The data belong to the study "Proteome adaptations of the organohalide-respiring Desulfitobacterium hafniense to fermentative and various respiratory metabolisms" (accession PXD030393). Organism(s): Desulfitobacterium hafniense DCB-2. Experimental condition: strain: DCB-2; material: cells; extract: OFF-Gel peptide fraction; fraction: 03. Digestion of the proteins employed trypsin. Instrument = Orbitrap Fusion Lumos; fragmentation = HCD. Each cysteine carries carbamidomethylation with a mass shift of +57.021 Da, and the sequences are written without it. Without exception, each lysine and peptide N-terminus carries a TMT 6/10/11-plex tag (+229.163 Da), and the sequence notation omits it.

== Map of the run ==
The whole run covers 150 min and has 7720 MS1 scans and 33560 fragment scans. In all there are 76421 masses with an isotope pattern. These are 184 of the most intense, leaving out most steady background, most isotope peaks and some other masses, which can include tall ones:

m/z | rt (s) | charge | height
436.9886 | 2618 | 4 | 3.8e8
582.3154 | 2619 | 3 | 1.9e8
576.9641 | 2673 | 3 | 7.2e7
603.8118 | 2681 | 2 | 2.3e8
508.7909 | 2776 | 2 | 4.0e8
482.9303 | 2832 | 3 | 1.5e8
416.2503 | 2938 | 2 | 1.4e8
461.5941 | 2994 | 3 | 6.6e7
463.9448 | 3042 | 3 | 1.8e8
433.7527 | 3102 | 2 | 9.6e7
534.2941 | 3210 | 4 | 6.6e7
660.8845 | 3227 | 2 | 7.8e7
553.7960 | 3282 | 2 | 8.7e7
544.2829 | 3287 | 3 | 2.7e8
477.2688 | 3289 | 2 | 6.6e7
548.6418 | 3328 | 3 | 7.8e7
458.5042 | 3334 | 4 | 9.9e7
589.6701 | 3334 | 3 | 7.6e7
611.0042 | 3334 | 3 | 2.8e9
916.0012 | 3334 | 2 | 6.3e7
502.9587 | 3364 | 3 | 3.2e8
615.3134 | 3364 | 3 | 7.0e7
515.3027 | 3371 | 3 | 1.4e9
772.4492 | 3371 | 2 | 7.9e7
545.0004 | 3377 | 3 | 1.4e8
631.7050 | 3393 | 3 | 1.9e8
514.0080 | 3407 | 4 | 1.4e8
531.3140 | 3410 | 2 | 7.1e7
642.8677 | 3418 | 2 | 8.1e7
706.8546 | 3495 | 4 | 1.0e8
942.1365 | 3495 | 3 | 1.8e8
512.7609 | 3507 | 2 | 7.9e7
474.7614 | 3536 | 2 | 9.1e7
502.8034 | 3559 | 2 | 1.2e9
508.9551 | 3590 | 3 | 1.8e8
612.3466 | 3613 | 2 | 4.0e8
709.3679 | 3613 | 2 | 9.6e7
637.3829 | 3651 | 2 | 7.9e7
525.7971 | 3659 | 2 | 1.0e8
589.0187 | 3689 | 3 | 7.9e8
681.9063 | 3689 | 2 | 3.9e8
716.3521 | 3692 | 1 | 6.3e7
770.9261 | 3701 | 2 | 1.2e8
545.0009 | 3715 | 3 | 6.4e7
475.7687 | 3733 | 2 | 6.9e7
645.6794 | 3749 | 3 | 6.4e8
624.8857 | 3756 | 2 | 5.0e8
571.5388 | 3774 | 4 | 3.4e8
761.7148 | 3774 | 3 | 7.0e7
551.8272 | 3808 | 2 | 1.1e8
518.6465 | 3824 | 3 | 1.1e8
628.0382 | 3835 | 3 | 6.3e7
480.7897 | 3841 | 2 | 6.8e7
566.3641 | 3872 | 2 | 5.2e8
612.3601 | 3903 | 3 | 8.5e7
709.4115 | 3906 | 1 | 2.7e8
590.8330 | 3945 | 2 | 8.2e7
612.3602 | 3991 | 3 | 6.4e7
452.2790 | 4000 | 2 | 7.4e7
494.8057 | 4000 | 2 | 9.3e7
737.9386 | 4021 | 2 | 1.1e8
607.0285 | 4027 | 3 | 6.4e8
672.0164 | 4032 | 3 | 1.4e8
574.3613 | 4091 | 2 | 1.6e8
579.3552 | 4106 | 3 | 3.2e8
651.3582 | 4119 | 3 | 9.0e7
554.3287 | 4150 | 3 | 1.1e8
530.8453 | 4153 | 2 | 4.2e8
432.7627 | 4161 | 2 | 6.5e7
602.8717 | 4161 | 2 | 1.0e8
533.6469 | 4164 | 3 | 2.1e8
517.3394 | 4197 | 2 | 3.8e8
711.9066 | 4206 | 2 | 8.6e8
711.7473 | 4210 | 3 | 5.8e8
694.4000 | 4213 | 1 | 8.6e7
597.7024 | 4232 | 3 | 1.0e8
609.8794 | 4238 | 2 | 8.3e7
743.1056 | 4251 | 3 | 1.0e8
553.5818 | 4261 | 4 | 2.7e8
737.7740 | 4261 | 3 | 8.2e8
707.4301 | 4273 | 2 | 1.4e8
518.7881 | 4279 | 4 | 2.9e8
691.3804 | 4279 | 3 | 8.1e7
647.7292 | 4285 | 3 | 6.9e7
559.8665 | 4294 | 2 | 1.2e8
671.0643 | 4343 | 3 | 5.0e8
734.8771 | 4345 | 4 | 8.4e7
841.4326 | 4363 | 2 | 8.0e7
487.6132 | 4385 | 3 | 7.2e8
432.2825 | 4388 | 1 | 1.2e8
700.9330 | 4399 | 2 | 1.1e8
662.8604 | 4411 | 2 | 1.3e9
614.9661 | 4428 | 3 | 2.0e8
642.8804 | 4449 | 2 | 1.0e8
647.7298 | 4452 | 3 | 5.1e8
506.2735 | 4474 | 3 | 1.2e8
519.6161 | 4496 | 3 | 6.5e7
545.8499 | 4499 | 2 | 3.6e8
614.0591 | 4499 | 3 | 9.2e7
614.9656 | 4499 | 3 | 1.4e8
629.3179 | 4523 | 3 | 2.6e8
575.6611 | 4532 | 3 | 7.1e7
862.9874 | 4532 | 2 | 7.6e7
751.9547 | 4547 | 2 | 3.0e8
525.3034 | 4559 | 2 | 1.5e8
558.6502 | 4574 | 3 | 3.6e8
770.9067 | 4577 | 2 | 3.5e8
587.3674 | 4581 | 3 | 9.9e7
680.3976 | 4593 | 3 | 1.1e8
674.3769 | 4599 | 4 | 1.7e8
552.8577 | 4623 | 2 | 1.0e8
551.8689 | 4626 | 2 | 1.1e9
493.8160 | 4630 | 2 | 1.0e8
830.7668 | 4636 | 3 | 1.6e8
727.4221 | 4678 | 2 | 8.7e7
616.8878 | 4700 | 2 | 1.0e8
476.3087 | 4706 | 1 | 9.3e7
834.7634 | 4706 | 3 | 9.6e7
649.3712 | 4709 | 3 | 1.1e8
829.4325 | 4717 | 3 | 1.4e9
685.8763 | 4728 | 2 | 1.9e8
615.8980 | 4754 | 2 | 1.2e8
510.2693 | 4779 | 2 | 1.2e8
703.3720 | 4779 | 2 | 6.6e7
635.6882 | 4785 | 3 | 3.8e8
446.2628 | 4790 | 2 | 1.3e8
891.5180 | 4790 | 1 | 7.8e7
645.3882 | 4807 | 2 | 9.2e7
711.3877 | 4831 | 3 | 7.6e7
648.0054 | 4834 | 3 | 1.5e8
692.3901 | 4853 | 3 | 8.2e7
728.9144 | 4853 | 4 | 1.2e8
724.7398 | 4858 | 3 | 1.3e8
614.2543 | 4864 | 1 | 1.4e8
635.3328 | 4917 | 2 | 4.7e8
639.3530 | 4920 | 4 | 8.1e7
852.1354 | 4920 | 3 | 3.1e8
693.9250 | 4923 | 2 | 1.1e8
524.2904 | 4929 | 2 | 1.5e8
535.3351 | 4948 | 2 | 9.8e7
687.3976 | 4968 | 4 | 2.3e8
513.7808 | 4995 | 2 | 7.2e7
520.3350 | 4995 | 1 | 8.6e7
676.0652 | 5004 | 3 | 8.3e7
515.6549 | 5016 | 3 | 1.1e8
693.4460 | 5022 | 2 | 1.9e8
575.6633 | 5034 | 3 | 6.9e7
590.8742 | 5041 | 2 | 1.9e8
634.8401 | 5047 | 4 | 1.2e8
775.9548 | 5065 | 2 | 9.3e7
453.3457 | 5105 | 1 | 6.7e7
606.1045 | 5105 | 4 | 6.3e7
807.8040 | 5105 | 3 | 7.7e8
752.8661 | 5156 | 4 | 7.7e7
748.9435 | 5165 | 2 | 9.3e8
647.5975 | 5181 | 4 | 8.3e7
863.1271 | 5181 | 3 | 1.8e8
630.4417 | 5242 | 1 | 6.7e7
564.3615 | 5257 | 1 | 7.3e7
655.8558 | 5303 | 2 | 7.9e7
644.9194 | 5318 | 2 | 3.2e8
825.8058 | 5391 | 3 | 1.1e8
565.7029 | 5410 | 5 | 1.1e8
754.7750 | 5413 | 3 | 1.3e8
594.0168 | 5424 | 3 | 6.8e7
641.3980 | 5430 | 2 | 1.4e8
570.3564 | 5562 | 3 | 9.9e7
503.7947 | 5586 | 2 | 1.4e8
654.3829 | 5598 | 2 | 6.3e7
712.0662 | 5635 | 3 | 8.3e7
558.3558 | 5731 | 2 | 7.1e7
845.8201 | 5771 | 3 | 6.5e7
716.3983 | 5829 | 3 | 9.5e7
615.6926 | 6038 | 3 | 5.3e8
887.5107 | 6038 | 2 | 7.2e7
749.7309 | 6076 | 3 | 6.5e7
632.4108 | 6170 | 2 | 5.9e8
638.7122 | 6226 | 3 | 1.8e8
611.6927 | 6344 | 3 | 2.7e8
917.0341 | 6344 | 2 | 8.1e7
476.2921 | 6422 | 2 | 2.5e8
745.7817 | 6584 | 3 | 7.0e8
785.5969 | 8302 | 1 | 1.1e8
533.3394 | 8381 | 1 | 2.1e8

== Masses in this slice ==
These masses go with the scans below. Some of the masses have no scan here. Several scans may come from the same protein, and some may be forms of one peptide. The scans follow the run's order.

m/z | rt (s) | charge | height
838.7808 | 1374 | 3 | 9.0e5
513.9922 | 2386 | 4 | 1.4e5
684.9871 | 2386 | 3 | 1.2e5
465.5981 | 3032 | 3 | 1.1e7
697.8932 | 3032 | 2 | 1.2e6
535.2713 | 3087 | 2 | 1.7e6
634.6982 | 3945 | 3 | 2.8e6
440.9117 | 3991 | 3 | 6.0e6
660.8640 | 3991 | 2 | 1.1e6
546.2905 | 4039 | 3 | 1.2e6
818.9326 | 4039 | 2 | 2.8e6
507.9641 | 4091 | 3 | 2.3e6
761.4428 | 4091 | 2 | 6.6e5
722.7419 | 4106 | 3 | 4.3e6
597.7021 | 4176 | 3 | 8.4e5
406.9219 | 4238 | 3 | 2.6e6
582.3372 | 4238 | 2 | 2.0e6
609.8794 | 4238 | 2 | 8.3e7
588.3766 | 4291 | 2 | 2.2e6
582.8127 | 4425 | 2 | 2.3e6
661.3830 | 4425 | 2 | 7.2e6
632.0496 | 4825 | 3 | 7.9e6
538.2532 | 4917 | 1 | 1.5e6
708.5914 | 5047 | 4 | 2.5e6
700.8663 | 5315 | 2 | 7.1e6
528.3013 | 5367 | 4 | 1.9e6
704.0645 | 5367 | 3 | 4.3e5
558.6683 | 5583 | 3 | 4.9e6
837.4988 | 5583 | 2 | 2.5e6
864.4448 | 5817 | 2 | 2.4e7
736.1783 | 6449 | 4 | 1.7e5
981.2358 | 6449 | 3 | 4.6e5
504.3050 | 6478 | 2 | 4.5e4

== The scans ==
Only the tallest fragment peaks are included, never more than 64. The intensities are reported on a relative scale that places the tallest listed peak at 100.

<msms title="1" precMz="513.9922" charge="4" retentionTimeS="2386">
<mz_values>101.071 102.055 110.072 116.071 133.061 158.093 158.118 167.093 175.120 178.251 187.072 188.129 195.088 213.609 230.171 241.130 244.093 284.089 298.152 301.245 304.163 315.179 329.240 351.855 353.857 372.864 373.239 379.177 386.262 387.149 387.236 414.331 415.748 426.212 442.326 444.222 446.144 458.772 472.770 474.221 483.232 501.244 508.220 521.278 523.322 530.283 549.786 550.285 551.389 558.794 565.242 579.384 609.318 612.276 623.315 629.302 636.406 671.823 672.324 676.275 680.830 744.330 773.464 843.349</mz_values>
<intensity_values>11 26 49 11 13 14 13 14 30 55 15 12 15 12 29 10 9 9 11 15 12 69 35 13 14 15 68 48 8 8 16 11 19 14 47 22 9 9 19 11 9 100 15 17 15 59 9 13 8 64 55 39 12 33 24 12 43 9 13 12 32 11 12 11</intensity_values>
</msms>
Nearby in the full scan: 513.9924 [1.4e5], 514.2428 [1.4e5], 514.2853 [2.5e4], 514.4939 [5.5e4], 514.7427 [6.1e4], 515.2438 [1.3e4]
Hits:
* VIHGHGNN[Deamidated]GEDQGEGM[Oxidation]R 95%
Protein: Lipid II isoglutaminyl synthase (glutamine-hydrolyzing) subunit GatD (gatD, B8G284)
Marked peaks: 101.071 (Q immonium), 102.055 (E immonium), 110.072 (H immonium), 158.093 (y1-17), 167.093 (int(HG-28)), 175.120 (y1), 187.072 (int(GE)), 195.088 (int(HG)), 230.171 (intact tag), 244.093 (int(DQ)), 301.245 (a1), 315.179 (y3-64), 329.240 (b1), 353.857 (b8^3+), 372.864 (b9^3+), 379.177 (y3), 387.236 (b5^2+), 414.331 (a2), 415.748 (b6^2+), 442.326 (b2), 444.222 (y4-64), 472.770 (b7^2+), 501.244 (y5-64), 508.220 (y4), 521.278 (b8-18^2+), 530.283 (b8^2+), 549.786 (b9-18^2+), 550.285 (b9-17^2+), 551.389 (a3), 558.794 (b9^2+), 565.242 (y5), 579.384 (b3), 623.315 (b10^2+), 629.302 (y6-64), 636.406 (b4), 671.823 (b11-18^2+), 672.324 (b11-18^2+ isotope), 676.275 (y6-17), 680.830 (b11^2+), 744.330 (y7-64), 773.464 (b5)

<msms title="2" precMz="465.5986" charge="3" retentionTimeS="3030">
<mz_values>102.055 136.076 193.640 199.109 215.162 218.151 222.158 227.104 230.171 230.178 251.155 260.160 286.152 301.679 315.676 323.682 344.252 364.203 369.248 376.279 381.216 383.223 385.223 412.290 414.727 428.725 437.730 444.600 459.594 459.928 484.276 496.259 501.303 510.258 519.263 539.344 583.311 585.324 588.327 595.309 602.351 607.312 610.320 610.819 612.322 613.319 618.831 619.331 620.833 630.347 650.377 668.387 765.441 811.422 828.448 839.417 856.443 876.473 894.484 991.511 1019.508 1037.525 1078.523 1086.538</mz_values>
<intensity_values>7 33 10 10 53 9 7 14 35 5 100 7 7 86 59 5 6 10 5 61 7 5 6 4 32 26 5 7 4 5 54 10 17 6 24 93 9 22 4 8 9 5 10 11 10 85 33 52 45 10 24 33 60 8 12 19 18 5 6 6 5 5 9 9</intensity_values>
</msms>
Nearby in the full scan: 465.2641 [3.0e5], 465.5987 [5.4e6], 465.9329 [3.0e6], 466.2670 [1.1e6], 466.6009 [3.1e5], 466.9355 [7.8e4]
Hits:
* RDEPEYK 99%
Protein: Tryptophanase (tnaA, Q24Q61)
Marked peaks: 102.055 (E immonium), 136.076 (Y immonium), 193.640 (b1^2+), 199.109 (int(EP-28)), 227.104 (int(EP)), 230.171 (intact tag), 251.155 (b2^2+), 315.676 (b3^2+), 364.203 (b4^2+), 376.279 (y1), 383.223 (y4^2+), 428.725 (b5^2+), 459.594 (precursor-18^3+), 459.928 (precursor-18^3+ isotope), 484.276 (b2-17), 496.259 (y6-18^2+), 501.303 (b2), 510.258 (b6^2+), 539.344 (y2), 602.351 (a3), 613.319 (b3-17), 630.347 (b3), 650.377 (y3-18), 668.387 (y3), 765.441 (y4), 828.448 (a5), 839.417 (b5-17), 856.443 (b5), 876.473 (y5-18), 894.484 (y5), 991.511 (a6), 1019.508 (b6)

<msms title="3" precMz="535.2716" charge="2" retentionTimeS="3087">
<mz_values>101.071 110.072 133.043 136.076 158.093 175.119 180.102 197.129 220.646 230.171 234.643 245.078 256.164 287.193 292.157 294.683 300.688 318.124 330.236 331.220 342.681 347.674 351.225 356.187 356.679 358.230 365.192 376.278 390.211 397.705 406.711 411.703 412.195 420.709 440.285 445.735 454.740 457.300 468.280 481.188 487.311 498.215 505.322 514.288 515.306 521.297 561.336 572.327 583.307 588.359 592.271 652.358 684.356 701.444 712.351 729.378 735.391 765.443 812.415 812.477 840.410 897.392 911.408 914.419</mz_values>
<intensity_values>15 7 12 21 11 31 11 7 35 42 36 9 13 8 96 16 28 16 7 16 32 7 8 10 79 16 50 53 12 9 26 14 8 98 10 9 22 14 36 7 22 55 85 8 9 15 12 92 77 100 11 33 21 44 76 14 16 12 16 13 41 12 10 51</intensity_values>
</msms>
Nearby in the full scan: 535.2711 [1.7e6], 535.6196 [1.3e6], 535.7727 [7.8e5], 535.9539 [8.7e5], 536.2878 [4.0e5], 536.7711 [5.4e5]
Hits:
* GAVDYCR 98%
Protein: Citryl-CoA lyase (Dhaf_3086, B8G048)
Marked peaks: 133.043 (C(cam) immonium), 136.076 (Y immonium), 158.093 (y1-17), 175.119 (y1), 230.171 (intact tag), 287.193 (b1), 318.124 (y2-17), 330.236 (a2), 358.230 (b2), 457.300 (b3), 481.188 (y3-17), 498.215 (y3), 572.327 (b4), 735.391 (b5)

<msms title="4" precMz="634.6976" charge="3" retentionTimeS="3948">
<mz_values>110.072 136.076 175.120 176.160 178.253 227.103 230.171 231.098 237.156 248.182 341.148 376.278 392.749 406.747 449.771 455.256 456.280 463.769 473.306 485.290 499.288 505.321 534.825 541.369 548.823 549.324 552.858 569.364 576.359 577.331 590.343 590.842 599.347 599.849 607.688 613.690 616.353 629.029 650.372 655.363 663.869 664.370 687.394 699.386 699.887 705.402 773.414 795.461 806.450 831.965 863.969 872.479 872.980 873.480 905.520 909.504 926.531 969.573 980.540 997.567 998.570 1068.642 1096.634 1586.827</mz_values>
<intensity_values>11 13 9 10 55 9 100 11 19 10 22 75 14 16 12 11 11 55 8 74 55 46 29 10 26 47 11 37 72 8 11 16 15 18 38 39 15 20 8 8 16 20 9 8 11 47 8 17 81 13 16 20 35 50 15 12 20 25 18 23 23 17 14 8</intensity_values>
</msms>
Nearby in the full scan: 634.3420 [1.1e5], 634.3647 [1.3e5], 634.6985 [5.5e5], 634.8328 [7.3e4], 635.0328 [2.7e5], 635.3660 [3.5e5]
Hits:
* SRIPENAVTEAEK 99%
Protein: Threonylcarbamoyladenosine tRNA methylthiotransferase MtaB (Dhaf_4295, B8FUN0)
Marked peaks: 227.103 (int(PE)), 230.171 (intact tag), 231.098 (int(TE)), 237.156 (b2^2+), 341.148 (int(PEN)), 376.278 (y1), 406.747 (b5^2+), 455.256 (b6-17^2+), 456.280 (b2-17), 463.769 (b6^2+), 473.306 (b2), 499.288 (b7^2+), 505.321 (y2), 548.823 (b8^2+), 569.364 (b3-17), 576.359 (y3), 590.343 (b9-18^2+), 590.842 (b9-18^2+ isotope), 599.347 (b9^2+), 599.849 (b9^2+ isotope), 629.029 (precursor-17^3+), 663.869 (b10^2+), 664.370 (b10^2+ isotope), 687.394 (y4-18), 699.386 (b11^2+), 699.887 (b11^2+ isotope), 705.402 (y4), 795.461 (b5-17), 806.450 (y5), 905.520 (y6), 909.504 (b6-17), 926.531 (b6), 969.573 (a7), 980.540 (b7-17), 997.567 (b7), 998.570 (b7 isotope), 1068.642 (a8), 1096.634 (b8)

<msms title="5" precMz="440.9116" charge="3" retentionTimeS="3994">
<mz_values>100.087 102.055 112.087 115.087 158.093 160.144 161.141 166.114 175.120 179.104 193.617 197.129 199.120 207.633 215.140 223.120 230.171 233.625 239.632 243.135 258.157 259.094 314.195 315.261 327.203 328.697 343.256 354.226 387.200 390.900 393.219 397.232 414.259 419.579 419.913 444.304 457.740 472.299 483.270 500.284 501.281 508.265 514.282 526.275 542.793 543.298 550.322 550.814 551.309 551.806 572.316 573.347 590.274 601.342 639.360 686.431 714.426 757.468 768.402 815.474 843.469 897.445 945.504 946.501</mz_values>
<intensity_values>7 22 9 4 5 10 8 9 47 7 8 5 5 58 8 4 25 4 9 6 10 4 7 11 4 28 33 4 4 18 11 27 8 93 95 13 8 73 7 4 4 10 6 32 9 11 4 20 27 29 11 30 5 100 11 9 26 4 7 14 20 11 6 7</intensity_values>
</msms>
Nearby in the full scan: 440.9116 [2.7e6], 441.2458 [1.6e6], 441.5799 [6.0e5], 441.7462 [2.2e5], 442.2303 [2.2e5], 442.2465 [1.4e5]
Hits:
* LEELEM[Oxidation]RR 99%
Protein: Citryl-CoA lyase (Dhaf_3086, B8G048)
Marked peaks: 102.055 (E immonium), 112.087 (R-17 immonium), 158.093 (y1-17), 166.114 (y2^2+), 175.120 (y1), 207.633 (y3-64^2+), 230.171 (intact tag), 239.632 (y3^2+), 314.195 (y2-17), 315.261 (a1), 343.256 (b1), 414.259 (y3-64), 419.579 (precursor-64^3+), 419.913 (precursor-64^3+ isotope), 444.304 (a2), 472.299 (b2), 543.298 (y4-64), 573.347 (a3), 590.274 (y4-17), 601.342 (b3), 686.431 (a4), 714.426 (b4), 815.474 (a5), 843.469 (b5)

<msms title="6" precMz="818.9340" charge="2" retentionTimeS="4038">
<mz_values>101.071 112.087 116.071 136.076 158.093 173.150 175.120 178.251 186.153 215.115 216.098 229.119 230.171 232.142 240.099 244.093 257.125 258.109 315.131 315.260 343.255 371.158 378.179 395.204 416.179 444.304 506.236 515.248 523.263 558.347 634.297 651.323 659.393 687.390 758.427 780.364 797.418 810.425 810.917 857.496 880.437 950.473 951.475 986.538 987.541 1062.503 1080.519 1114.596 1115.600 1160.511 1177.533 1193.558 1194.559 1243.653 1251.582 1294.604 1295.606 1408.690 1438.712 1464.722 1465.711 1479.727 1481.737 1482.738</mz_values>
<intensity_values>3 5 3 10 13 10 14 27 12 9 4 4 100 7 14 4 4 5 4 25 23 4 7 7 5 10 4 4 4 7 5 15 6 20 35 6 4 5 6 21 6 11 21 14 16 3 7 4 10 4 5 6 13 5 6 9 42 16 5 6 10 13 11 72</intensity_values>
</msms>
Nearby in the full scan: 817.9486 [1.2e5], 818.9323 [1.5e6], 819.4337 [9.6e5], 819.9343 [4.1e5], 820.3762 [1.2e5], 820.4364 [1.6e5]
Hits:
* ITNEAVEQQYGR 99%
Protein: Citryl-CoA lyase (Dhaf_3086, B8G048)
Marked peaks: 101.071 (Q immonium), 112.087 (R-17 immonium), 136.076 (Y immonium), 158.093 (y1-17), 175.120 (y1), 215.115 (y2-17), 230.171 (intact tag), 232.142 (y2), 315.131 (int(NEA)), 315.260 (a1), 343.255 (b1), 378.179 (y3-17), 395.204 (y3), 416.179 (int(TNEA)), 444.304 (b2), 506.236 (y4-17), 523.263 (y4), 558.347 (b3), 634.297 (y5-17), 651.323 (y5), 659.393 (a4), 687.390 (b4), 758.427 (b5), 780.364 (y6), 810.425 (precursor-17^2+), 857.496 (b6), 950.473 (y8), 986.538 (b7), 987.541 (b7 isotope), 1114.596 (b8), 1193.558 (y10), 1294.604 (y11)

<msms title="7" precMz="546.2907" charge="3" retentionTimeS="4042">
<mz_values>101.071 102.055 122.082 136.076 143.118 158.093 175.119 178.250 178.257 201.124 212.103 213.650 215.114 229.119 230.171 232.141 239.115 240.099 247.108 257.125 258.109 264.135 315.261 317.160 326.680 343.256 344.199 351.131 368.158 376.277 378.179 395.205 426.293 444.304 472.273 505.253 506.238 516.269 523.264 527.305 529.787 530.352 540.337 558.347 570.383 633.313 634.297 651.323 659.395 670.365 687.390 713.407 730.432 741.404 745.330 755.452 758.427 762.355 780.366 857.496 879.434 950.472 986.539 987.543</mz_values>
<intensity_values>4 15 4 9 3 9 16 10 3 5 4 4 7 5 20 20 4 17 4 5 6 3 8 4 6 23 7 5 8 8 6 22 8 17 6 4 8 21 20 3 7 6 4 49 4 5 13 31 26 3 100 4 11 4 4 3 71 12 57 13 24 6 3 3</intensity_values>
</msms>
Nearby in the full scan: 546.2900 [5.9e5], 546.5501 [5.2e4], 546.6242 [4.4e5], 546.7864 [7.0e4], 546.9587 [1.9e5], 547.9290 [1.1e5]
The same neutral mass as scan 6, at another charge and at about the same time. Shared peaks include scan 6's b7, y1, y2, y3, y4, y5, y6 and y8.
Hits:
* ITNEAVEQQYGR 99%
Protein: Citryl-CoA lyase (Dhaf_3086, B8G048)
Marked peaks: 101.071 (Q immonium), 102.055 (E immonium), 136.076 (Y immonium), 158.093 (y1-17), 175.119 (y1), 201.124 (int(VE-28)), 215.114 (y2-17), 229.119 (int(VE)), 230.171 (intact tag), 232.141 (y2), 240.099 (int(EQ-18)), 257.125 (int(QQ)), 258.109 (int(EQ)), 315.261 (a1), 343.256 (b1), 378.179 (y3-17), 395.205 (y3), 426.293 (b2-18), 444.304 (b2), 505.253 (y4-18), 506.238 (y4-17), 523.264 (y4), 530.352 (a3), 540.337 (b3-18), 558.347 (b3), 634.297 (y5-17), 651.323 (y5), 659.395 (a4), 670.365 (b4-17), 687.390 (b4), 730.432 (a5), 741.404 (b5-17), 758.427 (b5), 762.355 (y6-18), 780.366 (y6), 857.496 (b6), 879.434 (y7), 950.472 (y8), 986.539 (b7), 987.543 (b7 isotope)

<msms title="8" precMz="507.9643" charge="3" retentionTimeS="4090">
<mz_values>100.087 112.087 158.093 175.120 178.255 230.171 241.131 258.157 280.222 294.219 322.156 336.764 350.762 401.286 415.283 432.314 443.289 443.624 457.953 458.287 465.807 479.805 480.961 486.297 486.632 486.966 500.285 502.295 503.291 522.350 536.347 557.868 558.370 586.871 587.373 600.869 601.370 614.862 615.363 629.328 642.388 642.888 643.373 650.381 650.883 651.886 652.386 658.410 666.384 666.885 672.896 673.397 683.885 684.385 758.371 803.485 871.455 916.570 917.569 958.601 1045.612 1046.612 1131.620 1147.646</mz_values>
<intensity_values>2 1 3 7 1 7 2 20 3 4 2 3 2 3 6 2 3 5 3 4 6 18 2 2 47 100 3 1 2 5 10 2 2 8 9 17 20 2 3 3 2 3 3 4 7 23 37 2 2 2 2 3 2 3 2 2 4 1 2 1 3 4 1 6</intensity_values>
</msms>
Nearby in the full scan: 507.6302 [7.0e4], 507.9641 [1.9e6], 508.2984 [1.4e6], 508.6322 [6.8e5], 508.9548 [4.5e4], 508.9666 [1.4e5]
Hits:
* KLEELEM[Oxidation]R 99%
Protein: Citryl-CoA lyase (Dhaf_3086, B8G048)
Marked peaks: 112.087 (R-17 immonium), 158.093 (y1-17), 175.120 (y1), 230.171 (intact tag), 258.157 (y2-64), 294.219 (b1^2+), 322.156 (y2), 350.762 (b2^2+), 415.283 (b3^2+), 479.805 (b4^2+), 486.632 (precursor-64^3+), 500.285 (y4-64), 536.347 (b5^2+), 600.869 (b6^2+), 601.370 (b6^2+ isotope), 629.328 (y5-64), 758.371 (y6-64), 871.455 (y7-64), 958.601 (b4)

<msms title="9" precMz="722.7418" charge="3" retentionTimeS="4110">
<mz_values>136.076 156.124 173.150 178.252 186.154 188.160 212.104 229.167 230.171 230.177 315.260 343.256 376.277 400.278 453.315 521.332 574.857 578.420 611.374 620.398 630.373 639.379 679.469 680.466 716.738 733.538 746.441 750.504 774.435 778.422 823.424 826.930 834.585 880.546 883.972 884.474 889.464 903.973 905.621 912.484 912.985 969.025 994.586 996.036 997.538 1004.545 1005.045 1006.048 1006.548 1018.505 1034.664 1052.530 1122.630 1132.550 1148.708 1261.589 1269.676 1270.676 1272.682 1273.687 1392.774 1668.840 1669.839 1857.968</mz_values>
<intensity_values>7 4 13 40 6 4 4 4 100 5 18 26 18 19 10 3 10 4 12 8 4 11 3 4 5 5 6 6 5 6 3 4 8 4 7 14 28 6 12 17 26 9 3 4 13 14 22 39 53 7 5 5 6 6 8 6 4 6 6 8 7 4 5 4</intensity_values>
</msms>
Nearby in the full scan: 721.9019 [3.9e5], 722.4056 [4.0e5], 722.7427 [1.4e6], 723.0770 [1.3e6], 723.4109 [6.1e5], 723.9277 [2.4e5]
Hits:
* LGPNYDENEATKK 99%
Protein: Thioredoxin (Dhaf_0807, B8FWY4)
Marked peaks: 136.076 (Y immonium), 230.171 (intact tag), 315.260 (a1), 343.256 (b1), 376.277 (y1), 400.278 (b2), 453.315 (y4^2+), 574.857 (y6^2+), 611.374 (b4), 630.373 (y7-18^2+), 639.379 (y7^2+), 716.738 (precursor-18^3+), 733.538 (y2), 746.441 (a5), 774.435 (b5), 778.422 (y9^2+), 826.930 (y10-17^2+), 834.585 (y3), 883.972 (y11^2+), 884.474 (y11^2+ isotope), 889.464 (b6), 903.973 (y12-17^2+), 905.621 (y4), 912.484 (y12^2+), 912.985 (y12^2+ isotope), 1018.505 (b7), 1034.664 (y5), 1132.550 (b8), 1148.708 (y6), 1261.589 (b9), 1392.774 (y8)

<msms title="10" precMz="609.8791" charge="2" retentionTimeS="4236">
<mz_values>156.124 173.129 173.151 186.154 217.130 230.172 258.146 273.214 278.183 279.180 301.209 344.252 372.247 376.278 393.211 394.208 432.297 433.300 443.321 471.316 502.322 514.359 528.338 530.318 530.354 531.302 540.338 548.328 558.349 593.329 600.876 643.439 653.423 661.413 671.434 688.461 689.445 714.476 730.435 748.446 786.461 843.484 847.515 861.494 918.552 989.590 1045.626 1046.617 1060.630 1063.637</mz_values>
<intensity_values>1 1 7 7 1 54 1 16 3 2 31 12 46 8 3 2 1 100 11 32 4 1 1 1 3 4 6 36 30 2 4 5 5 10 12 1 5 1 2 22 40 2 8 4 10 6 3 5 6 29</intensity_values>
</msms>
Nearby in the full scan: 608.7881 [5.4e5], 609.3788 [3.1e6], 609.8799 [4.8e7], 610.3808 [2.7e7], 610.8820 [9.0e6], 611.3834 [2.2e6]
Hits:
* AAVSLN[Deamidated]GK 99%
Protein: Citryl-CoA lyase (Dhaf_3086, B8G048)
Marked peaks: 230.172 (intact tag), 258.146 (int(AVS)), 273.214 (a1), 301.209 (b1), 344.252 (a2), 372.247 (b2), 376.278 (y1), 433.300 (y2), 443.321 (a3), 471.316 (b3), 530.318 (y3-18), 530.354 (a4), 531.302 (y3-17), 540.338 (b4-18), 548.328 (y3), 558.349 (b4), 600.876 (precursor-18^2+), 643.439 (a5), 653.423 (b5-18), 661.413 (y4), 671.434 (b5), 730.435 (y5-18), 748.446 (y5), 786.461 (b6), 843.484 (b7), 847.515 (y6), 918.552 (y7)

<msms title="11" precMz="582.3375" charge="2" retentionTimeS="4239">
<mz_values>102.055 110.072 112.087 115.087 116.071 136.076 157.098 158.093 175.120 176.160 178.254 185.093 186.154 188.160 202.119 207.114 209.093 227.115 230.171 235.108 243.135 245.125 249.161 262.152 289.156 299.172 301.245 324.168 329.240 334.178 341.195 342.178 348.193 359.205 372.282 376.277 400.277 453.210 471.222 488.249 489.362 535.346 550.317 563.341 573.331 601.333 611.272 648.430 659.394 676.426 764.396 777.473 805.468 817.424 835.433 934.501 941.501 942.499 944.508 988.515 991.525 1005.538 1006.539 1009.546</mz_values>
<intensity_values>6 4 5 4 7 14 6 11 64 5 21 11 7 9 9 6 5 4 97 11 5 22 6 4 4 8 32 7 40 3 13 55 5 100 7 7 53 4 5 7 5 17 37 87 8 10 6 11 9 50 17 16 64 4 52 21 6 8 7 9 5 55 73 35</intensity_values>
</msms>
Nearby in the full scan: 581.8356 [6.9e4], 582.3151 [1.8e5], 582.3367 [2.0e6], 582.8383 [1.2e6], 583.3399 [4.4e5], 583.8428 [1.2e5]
Hits:
* VAYIEPSR 99%
Protein: Glycine--tRNA ligase alpha subunit (glyQ, B8FUJ1)
Marked peaks: 102.055 (E immonium), 112.087 (R-17 immonium), 136.076 (Y immonium), 157.098 (int(PS-28)), 158.093 (y1-17), 175.120 (y1), 185.093 (int(PS)), 207.114 (int(AY-28)), 230.171 (intact tag), 235.108 (int(AY)), 243.135 (int(IE)), 245.125 (y2-17), 262.152 (y2), 301.245 (a1), 329.240 (b1), 341.195 (y3-18), 342.178 (y3-17), 348.193 (int(AYI)), 359.205 (y3), 372.282 (a2), 400.277 (b2), 471.222 (y4-17), 488.249 (y4), 535.346 (a3), 563.341 (b3), 573.331 (precursor-18^2+), 601.333 (y5), 648.430 (a4), 676.426 (b4), 764.396 (y6), 777.473 (a5), 805.468 (b5), 817.424 (y7-18), 835.433 (y7)

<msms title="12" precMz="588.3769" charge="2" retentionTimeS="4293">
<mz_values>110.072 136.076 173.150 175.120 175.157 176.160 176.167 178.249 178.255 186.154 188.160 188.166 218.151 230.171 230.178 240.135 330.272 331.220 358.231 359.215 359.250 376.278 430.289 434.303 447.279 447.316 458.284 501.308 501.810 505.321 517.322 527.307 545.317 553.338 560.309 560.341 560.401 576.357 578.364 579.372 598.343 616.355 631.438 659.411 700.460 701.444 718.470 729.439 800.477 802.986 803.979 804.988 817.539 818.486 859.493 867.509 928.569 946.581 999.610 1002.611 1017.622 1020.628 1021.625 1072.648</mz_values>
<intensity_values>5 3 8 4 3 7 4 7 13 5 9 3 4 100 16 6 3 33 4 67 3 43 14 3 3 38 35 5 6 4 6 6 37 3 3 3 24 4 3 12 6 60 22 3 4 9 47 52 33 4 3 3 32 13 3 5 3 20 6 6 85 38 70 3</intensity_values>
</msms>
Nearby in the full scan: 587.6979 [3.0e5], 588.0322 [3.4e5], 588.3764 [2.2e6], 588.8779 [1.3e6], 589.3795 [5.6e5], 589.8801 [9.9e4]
Hits:
* EVSALAK 99%
Protein: Tryptophanase (tnaA, Q24Q61)
Marked peaks: 230.171 (intact tag), 331.220 (a1), 359.215 (b1), 359.250 (y1-17), 376.278 (y1), 430.289 (a2), 447.316 (y2), 458.284 (b2), 517.322 (a3), 527.307 (b3-18), 545.317 (b3), 560.401 (y3), 579.372 (precursor-18^2+), 598.343 (b4-18), 616.355 (b4), 631.438 (y4), 700.460 (y5-18), 701.444 (y5-17), 718.470 (y5), 729.439 (b5), 800.477 (b6), 817.539 (y6)

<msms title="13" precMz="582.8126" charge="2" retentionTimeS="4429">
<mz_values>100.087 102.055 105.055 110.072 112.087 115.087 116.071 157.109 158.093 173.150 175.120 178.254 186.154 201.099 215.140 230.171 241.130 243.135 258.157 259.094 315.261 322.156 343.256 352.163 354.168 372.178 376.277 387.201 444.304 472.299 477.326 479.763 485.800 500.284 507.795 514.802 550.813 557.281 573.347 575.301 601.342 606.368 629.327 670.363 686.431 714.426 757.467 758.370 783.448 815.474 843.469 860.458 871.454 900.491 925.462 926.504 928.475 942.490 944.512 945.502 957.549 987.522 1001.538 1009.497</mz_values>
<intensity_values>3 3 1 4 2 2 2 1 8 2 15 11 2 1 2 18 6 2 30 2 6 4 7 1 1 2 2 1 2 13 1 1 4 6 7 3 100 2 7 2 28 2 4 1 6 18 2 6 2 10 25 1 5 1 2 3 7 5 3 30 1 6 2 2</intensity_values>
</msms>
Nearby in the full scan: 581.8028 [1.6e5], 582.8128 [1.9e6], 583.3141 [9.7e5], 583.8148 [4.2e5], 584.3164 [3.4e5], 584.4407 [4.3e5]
Relative to scan 5, the neutral mass is about 156.10 Da lighter. The peaks in common include that scan's b1, b2, b3, b4, b5 and y1.
Hits:
* LEELEM[Oxidation]R 98%
Protein: Citryl-CoA lyase (Dhaf_3086, B8G048)
Marked peaks: 102.055 (E immonium), 112.087 (R-17 immonium), 157.109 (y1-18), 158.093 (y1-17), 175.120 (y1), 230.171 (intact tag), 258.157 (y2-64), 315.261 (a1), 322.156 (y2), 343.256 (b1), 354.168 (int(EEL-18)), 372.178 (int(EEL)), 387.201 (y3-64), 444.304 (a2), 472.299 (b2), 500.284 (y4-64), 550.813 (precursor-64^2+), 573.347 (a3), 601.342 (b3), 629.327 (y5-64), 686.431 (a4), 714.426 (b4), 758.370 (y6-64), 815.474 (a5), 843.469 (b5), 926.504 (b6-64)

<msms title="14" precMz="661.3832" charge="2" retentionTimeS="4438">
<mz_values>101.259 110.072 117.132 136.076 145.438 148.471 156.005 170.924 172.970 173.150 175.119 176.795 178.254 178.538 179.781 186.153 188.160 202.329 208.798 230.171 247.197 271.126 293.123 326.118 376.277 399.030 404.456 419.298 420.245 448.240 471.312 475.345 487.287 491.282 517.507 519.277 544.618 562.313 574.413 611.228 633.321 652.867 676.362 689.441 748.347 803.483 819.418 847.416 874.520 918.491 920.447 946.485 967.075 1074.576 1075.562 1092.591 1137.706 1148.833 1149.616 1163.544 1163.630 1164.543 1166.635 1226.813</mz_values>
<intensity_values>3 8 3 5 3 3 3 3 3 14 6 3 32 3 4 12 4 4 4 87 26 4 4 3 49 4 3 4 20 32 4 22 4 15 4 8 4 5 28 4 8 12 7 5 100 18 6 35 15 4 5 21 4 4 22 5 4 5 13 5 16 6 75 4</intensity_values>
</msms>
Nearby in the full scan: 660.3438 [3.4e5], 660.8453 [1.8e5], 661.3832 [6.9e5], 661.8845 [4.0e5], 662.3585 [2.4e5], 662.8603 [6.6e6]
Hits:
* W[Dioxidation]ANDVVK 90%
Protein: Citryl-CoA lyase (Dhaf_3086, B8G048)
Marked peaks: 230.171 (intact tag), 376.277 (y1), 420.245 (a1), 448.240 (b1), 475.345 (y2), 491.282 (a2), 519.277 (b2), 574.413 (y3), 633.321 (b3), 652.867 (precursor-17^2+), 689.441 (y4), 748.347 (b4), 803.483 (y5), 819.418 (a5), 847.416 (b5), 874.520 (y6), 918.491 (a6), 946.485 (b6)

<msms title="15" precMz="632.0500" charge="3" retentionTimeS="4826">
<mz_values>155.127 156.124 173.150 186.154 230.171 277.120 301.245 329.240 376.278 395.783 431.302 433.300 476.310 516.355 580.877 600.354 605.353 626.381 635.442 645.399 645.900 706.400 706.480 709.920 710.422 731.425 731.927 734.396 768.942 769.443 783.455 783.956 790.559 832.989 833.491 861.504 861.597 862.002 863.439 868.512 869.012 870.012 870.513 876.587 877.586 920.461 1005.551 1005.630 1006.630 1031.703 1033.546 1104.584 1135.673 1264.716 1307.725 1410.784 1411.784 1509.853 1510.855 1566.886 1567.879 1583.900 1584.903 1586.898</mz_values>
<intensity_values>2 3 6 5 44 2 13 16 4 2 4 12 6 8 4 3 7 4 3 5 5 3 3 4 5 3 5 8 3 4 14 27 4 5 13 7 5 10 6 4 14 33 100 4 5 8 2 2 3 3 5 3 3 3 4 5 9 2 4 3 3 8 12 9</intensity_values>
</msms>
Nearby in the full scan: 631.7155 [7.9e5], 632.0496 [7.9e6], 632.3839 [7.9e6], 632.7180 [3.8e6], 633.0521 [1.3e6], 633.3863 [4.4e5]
Hits:
* VFEEEGLAKGK 99%
Protein: Citryl-CoA lyase (Dhaf_3086, B8G048)
Marked peaks: 230.171 (intact tag), 301.245 (a1), 329.240 (b1), 376.278 (y1), 395.783 (y3^2+), 431.302 (y4^2+), 433.300 (y2), 476.310 (b2), 516.355 (y6^2+), 580.877 (y7^2+), 605.353 (b3), 645.399 (y8^2+), 645.900 (y8^2+ isotope), 706.400 (a4), 709.920 (y9^2+), 710.422 (y9^2+ isotope), 731.425 (b9^2+), 731.927 (b9^2+ isotope), 734.396 (b4), 783.455 (y10^2+), 783.956 (y10^2+ isotope), 790.559 (y3), 861.597 (y4), 863.439 (b5), 920.461 (b6), 1005.551 (a7), 1031.703 (y6), 1033.546 (b7), 1104.584 (b8)

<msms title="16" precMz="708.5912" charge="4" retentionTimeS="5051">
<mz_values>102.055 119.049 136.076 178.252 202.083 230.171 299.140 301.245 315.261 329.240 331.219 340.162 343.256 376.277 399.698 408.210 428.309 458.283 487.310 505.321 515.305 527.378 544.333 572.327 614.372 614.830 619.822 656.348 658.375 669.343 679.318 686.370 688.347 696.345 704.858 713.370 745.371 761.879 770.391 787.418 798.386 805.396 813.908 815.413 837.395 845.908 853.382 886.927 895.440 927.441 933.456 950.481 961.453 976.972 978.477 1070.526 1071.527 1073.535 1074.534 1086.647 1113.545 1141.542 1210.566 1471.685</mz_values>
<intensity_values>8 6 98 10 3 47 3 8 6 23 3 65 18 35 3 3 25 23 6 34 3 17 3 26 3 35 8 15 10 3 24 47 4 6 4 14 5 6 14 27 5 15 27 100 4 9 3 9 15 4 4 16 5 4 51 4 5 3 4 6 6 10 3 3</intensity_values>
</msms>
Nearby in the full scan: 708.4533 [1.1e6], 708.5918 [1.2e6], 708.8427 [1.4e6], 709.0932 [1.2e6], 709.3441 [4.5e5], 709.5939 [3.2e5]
Hits: no reliable match

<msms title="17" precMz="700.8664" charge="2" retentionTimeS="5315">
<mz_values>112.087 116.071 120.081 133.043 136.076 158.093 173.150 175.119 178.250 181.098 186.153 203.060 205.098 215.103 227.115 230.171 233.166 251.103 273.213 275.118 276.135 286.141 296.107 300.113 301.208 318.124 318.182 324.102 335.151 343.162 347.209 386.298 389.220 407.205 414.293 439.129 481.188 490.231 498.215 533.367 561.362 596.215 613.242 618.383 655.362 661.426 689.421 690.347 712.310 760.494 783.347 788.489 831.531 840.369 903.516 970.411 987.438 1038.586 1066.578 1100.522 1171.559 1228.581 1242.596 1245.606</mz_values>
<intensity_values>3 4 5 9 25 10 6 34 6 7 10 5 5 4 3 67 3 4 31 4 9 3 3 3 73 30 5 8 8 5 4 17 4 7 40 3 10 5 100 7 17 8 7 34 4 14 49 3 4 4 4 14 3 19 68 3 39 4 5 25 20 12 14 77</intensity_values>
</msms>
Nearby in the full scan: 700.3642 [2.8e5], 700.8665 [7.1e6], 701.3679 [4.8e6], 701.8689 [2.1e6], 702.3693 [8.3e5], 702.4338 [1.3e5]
Compared with scan 3, this peptide measures about 331.19 Da heavier. The peaks in common include that scan's y1 and y3. Shifted by that mass: that scan's b1 to 618.383 (b4 here), b2 to 689.421 (b5 here), b3 to 788.489 (b6 here), b4 to 903.516 (b7 here), b5 to 1066.578 (b8 here).
Hits:
* AIFGAVDYCR 99%
Protein: Citryl-CoA lyase (Dhaf_3086, B8G048)
Marked peaks: 112.087 (R-17 immonium), 120.081 (F immonium), 133.043 (C(cam) immonium), 136.076 (Y immonium), 158.093 (y1-17), 175.119 (y1), 205.098 (int(FG)), 215.103 (int(VD)), 230.171 (intact tag), 273.213 (a1), 276.135 (int(FGA)), 286.141 (int(AVD)), 296.107 (int(YC-28)), 301.208 (b1), 318.124 (y2-17), 318.182 (int(IFG)), 324.102 (int(YC)), 335.151 (y2), 343.162 (int(GAVD)), 386.298 (a2), 389.220 (int(IFGA)), 414.293 (b2), 439.129 (int(DYC)), 481.188 (y3-17), 498.215 (y3), 533.367 (a3), 561.362 (b3), 596.215 (y4-17), 613.242 (y4), 618.383 (b4), 661.426 (a5), 689.421 (b5), 712.310 (y5), 760.494 (a6), 783.347 (y6), 788.489 (b6), 840.369 (y7), 903.516 (b7), 970.411 (y8-17), 987.438 (y8), 1038.586 (a8), 1066.578 (b8), 1100.522 (y9)

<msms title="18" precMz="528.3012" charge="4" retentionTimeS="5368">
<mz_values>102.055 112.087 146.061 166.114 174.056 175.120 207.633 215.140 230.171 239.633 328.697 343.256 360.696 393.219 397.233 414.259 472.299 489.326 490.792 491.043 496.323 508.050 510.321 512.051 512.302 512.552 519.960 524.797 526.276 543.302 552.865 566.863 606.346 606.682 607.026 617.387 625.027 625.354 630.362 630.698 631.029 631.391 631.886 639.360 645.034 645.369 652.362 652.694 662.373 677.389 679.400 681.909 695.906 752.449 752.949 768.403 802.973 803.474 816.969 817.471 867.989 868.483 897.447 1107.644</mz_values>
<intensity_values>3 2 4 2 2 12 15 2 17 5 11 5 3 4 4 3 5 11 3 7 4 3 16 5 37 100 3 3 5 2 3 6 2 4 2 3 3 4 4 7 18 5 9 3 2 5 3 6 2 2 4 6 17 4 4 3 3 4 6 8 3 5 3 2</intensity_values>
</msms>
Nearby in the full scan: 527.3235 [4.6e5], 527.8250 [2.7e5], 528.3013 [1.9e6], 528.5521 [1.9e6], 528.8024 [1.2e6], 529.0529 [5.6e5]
Relative to scan 5, the neutral mass is about 789.46 Da heavier. Recurring here: scan 5's b1, b2, y1, y2^2+ and y3^2+.
Hits:
* LEW[Trp->Kynurenin]KLEELEM[Oxidation]RR 90%
Protein: Citryl-CoA lyase (Dhaf_3086, B8G048)
Marked peaks: 102.055 (E immonium), 112.087 (R-17 immonium), 166.114 (y2^2+), 175.120 (y1), 207.633 (y3-64^2+), 230.171 (intact tag), 239.633 (y3^2+), 328.697 (y5-64^2+), 343.256 (b1), 360.696 (y5^2+), 414.259 (y3-64), 472.299 (b2), 510.321 (b4^2+), 512.302 (precursor-64^4+), 543.302 (y4-64), 566.863 (b5^2+), 662.373 (b3), 695.906 (b7^2+), 752.449 (b8^2+), 752.949 (b8^2+ isotope), 816.969 (b9^2+), 817.471 (b9^2+ isotope)

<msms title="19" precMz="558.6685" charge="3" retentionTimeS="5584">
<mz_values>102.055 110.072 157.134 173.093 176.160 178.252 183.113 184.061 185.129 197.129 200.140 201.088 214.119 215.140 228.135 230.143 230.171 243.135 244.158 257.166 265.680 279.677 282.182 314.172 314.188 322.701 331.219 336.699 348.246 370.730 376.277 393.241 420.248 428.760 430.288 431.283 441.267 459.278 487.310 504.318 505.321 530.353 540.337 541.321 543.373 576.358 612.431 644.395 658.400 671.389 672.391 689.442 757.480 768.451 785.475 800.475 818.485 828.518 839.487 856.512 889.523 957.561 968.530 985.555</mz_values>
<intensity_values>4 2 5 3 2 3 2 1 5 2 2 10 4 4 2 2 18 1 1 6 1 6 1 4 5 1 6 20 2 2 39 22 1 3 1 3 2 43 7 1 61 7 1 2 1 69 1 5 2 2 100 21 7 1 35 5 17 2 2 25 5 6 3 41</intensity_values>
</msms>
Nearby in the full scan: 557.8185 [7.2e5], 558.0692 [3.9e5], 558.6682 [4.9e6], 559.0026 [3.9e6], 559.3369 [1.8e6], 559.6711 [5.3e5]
Hits:
* TQVNLAELAEK 99%
Protein: 4-hydroxy-3-methylbut-2-en-1-yl diphosphate synthase (flavodoxin) (ispG, B8FR29)
Marked peaks: 102.055 (E immonium), 157.134 (int(LA-28)), 173.093 (int(AE-28)), 185.129 (int(LA)), 200.140 (int(QV-28)), 201.088 (int(AE)), 214.119 (int(VN)), 215.140 (int(EL-28)), 228.135 (int(QV)), 230.171 (intact tag), 243.135 (int(EL)), 244.158 (y2-18^2+), 279.677 (y3-18^2+), 314.172 (int(LAE)), 331.219 (b1), 376.277 (y1), 431.283 (a2), 441.267 (b2-18), 459.278 (b2), 487.310 (y2-18), 505.321 (y2), 530.353 (a3), 540.337 (b3-18), 541.321 (b3-17), 576.358 (y3), 644.395 (a4), 672.391 (b4), 689.442 (y4), 757.480 (a5), 768.451 (b5-17), 785.475 (b5), 800.475 (y5-18), 818.485 (y5), 828.518 (a6), 839.487 (b6-17), 856.512 (b6), 889.523 (y6), 957.561 (a7), 968.530 (b7-17), 985.555 (b7)

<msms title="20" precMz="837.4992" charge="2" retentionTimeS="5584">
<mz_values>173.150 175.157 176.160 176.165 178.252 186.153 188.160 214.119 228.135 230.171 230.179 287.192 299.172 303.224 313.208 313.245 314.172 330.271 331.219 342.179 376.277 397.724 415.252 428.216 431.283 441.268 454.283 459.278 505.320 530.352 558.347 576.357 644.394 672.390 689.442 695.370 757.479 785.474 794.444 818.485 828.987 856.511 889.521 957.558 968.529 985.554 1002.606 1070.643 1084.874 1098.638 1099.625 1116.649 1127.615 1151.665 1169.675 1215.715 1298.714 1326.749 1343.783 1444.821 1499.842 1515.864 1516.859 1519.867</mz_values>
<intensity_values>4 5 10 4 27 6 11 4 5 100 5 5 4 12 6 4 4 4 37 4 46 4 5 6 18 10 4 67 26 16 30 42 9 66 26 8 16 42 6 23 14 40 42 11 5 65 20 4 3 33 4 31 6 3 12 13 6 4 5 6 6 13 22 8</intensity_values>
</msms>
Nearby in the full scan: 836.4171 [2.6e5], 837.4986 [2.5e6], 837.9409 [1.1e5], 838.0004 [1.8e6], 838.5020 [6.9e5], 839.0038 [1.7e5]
The same neutral mass as scan 19, at another charge and at about the same time. Shared peaks include scan 19's b6, b7, y1, y2, y3, y4, y5 and y6.
Hits:
* TQVNLAELAEK 99%
Protein: 4-hydroxy-3-methylbut-2-en-1-yl diphosphate synthase (flavodoxin) (ispG, B8FR29)
Marked peaks: 214.119 (int(VN)), 228.135 (int(QV)), 230.171 (intact tag), 299.172 (int(NLA)), 303.224 (a1), 314.172 (int(LAE)), 331.219 (b1), 342.179 (int(QVN)), 376.277 (y1), 428.216 (int(NLAE)), 431.283 (a2), 441.268 (b2-18), 459.278 (b2), 505.320 (y2), 530.352 (a3), 558.347 (b3), 576.357 (y3), 644.394 (a4), 672.390 (b4), 689.442 (y4), 757.479 (a5), 785.474 (b5), 818.485 (y5), 828.987 (precursor-17^2+), 856.511 (b6), 889.521 (y6), 957.558 (a7), 968.529 (b7-17), 985.554 (b7), 1002.606 (y7), 1070.643 (a8), 1098.638 (b8), 1099.625 (y8-17), 1116.649 (y8), 1151.665 (b9-18), 1169.675 (b9), 1215.715 (y9), 1298.714 (b10), 1326.749 (y10-17), 1343.783 (y10)

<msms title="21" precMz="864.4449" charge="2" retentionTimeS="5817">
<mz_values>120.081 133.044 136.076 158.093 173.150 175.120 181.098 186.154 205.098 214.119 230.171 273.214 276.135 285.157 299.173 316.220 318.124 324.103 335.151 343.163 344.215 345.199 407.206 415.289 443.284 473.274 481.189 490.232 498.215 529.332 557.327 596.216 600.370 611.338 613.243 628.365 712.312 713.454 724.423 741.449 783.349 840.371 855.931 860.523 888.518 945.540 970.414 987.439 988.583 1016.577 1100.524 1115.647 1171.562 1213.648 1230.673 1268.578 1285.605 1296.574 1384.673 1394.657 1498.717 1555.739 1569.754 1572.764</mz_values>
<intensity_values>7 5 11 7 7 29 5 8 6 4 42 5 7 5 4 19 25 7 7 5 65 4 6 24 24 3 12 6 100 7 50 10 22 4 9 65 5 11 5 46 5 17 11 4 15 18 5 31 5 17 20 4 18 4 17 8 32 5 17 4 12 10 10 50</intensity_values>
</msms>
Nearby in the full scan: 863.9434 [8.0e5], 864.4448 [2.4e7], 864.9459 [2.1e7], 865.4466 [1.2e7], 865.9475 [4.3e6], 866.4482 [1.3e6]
Compared with scan 17, the neutral mass is about 327.16 Da heavier. The peaks in common include scan 17's y2, y3, y4, y5, y6, y7, y8 and y9. Shifted by that mass: scan 17's b1 to 628.365 (b4 here), b2 to 741.449 (b5 here), b3 to 888.518 (b6 here), b4 to 945.540 (b7 here), b5 to 1016.577 (b8 here).
Hits:
* NVNAIFGAVDYCR 99%
Protein: Citryl-CoA lyase (Dhaf_3086, B8G048)
Marked peaks: 120.081 (F immonium), 133.044 (C(cam) immonium), 136.076 (Y immonium), 158.093 (y1-17), 175.120 (y1), 205.098 (int(FG)), 214.119 (int(VN)), 230.171 (intact tag), 276.135 (int(FGA)), 285.157 (int(VNA)), 299.173 (int(NAI)), 316.220 (a1), 318.124 (y2-17), 324.103 (int(YC)), 335.151 (y2), 343.163 (int(GAVD)), 344.215 (b1), 415.289 (a2), 443.284 (b2), 481.189 (y3-17), 498.215 (y3), 529.332 (a3), 557.327 (b3), 596.216 (y4-17), 600.370 (a4), 611.338 (b4-17), 613.243 (y4), 628.365 (b4), 712.312 (y5), 713.454 (a5), 724.423 (b5-17), 741.449 (b5), 783.349 (y6), 840.371 (y7), 855.931 (precursor-17^2+), 860.523 (a6), 888.518 (b6), 945.540 (b7), 970.414 (y8-17), 987.439 (y8), 988.583 (a8), 1016.577 (b8), 1100.524 (y9), 1115.647 (b9), 1171.562 (y10), 1213.648 (b10-17), 1230.673 (b10), 1268.578 (y11-17), 1285.605 (y11), 1384.673 (y12)

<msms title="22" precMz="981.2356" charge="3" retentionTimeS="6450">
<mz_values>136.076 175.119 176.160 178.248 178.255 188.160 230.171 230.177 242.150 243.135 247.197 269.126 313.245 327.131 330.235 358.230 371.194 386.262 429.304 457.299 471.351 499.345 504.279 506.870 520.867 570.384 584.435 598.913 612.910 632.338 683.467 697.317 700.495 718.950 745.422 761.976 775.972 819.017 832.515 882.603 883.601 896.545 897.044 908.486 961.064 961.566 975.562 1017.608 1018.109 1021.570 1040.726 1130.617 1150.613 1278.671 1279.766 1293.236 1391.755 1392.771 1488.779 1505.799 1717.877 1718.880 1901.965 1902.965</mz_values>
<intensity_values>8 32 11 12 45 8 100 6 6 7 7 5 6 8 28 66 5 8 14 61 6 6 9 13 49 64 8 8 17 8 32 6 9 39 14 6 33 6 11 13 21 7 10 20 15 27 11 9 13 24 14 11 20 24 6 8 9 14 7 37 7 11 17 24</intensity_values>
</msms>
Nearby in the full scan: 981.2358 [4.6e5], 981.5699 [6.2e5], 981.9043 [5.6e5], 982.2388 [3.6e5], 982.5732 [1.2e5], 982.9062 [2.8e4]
Hits:
* QVIIKPSPDNIQELYLQSLER 99%
Protein: Glycine--tRNA ligase alpha subunit (glyQ, B8FUJ1)
Marked peaks: 136.076 (Y immonium), 175.119 (y1), 230.171 (intact tag), 242.150 (int(IQ)), 243.135 (int(EL)), 327.131 (int(PDN)), 330.235 (a1), 358.230 (b1), 371.194 (int(IQE)), 429.304 (a2), 457.299 (b2), 471.351 (int(IK)), 504.279 (y4), 520.867 (b5^2+), 570.384 (b3), 584.435 (int(IIK)), 612.910 (b7^2+), 632.338 (y5), 683.467 (b4), 697.317 (int(PDNIQE)), 718.950 (b9^2+), 745.422 (y6), 775.972 (b10^2+), 832.515 (b11^2+), 896.545 (b12^2+), 897.044 (b12^2+ isotope), 908.486 (y7), 961.064 (b13^2+), 961.566 (b13^2+ isotope), 975.562 (precursor-17^3+), 1017.608 (b14^2+), 1018.109 (b14^2+ isotope), 1021.570 (y8), 1040.726 (b5), 1150.613 (y9), 1278.671 (y10), 1391.755 (y11), 1488.779 (y12-17), 1505.799 (y12), 1717.877 (y14), 1718.880 (y14 isotope), 1901.965 (y16), 1902.965 (y16 isotope)

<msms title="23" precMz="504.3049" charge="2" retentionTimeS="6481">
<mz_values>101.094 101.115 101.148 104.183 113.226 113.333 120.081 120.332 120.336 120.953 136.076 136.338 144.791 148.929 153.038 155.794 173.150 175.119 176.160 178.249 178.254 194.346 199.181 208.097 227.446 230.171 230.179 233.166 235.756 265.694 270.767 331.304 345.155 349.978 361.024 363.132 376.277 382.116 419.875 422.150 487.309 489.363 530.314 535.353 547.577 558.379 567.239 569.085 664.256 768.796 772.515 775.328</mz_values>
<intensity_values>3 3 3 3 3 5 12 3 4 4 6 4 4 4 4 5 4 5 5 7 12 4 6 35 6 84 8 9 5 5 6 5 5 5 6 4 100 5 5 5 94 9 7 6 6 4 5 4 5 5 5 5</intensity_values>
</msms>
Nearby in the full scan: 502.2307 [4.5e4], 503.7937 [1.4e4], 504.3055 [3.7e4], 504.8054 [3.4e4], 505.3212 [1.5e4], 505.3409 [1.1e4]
Hits: no reliable match

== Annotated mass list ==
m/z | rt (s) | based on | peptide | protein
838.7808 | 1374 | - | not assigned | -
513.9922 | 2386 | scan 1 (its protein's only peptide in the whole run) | VIHGHGNN[Deamidated]GEDQGEGM[Oxidation]R | gatD (rests on one peptide)
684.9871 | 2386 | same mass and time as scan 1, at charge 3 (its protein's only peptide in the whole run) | VIHGHGNN[Deamidated]GEDQGEGM[Oxidation]R | gatD (rests on one peptide)
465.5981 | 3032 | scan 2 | RDEPEYK | tnaA
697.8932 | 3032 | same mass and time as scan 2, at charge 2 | RDEPEYK | tnaA
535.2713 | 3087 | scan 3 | GAVDYCR | Citryl-CoA lyase (B8G048)
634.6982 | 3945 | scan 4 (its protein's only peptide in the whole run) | SRIPENAVTEAEK | Threonylcarbamoyladenosine tRNA methylthiotransferase MtaB (B8FUN0) (rests on one peptide)
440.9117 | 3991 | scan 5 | LEELEM[Oxidation]RR | Citryl-CoA lyase (B8G048)
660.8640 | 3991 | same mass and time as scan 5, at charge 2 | LEELEM[Oxidation]RR | Citryl-CoA lyase (B8G048)
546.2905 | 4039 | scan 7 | ITNEAVEQQYGR | Citryl-CoA lyase (B8G048)
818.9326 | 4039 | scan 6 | ITNEAVEQQYGR | Citryl-CoA lyase (B8G048)
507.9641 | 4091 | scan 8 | KLEELEM[Oxidation]R | Citryl-CoA lyase (B8G048)
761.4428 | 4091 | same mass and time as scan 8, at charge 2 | KLEELEM[Oxidation]R | Citryl-CoA lyase (B8G048)
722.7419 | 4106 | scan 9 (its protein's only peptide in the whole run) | LGPNYDENEATKK | Thioredoxin (B8FWY4) (rests on one peptide)
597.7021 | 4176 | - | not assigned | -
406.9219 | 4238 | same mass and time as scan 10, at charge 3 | AAVSLN[Deamidated]GK | Citryl-CoA lyase (B8G048)
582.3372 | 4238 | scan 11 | VAYIEPSR | glyQ
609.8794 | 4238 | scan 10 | AAVSLN[Deamidated]GK | Citryl-CoA lyase (B8G048)
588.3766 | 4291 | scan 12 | EVSALAK | tnaA
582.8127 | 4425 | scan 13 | LEELEM[Oxidation]R | Citryl-CoA lyase (B8G048)
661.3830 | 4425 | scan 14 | W[Dioxidation]ANDVVK | Citryl-CoA lyase (B8G048)
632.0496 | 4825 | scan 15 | VFEEEGLAKGK | Citryl-CoA lyase (B8G048)
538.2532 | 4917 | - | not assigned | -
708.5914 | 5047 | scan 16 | not assigned | -
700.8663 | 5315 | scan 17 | AIFGAVDYCR | Citryl-CoA lyase (B8G048)
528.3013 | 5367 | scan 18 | LEW[Trp->Kynurenin]KLEELEM[Oxidation]RR | Citryl-CoA lyase (B8G048)
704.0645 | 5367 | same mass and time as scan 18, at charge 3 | LEW[Trp->Kynurenin]KLEELEM[Oxidation]RR | Citryl-CoA lyase (B8G048)
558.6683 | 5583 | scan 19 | TQVNLAELAEK | ispG
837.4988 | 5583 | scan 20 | TQVNLAELAEK | ispG
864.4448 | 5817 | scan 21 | NVNAIFGAVDYCR | Citryl-CoA lyase (B8G048)
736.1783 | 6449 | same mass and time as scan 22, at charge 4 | QVIIKPSPDNIQELYLQSLER | glyQ
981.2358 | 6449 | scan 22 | QVIIKPSPDNIQELYLQSLER | glyQ
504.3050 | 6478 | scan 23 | not assigned | -

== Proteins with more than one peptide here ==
- Scans 2 and 12: 2 peptides of Tryptophanase (tnaA, Q24Q61). These scans cover residues 206-212 and 234-240 of its 467 residues.
- Scans 3, 5, 6, 7, 8, 10, 13, 14, 15, 17, 18 and 21: 11 peptides of Citryl-CoA lyase (Dhaf_3086, B8G048). These scans cover residues 104-115, 147-159, 165-176 and 243-268 of its 295 residues.
- Scans 11 and 22: 2 peptides of Glycine--tRNA ligase alpha subunit (glyQ, B8FUJ1). These scans cover residues 50-57 and 78-98 of its 296 residues.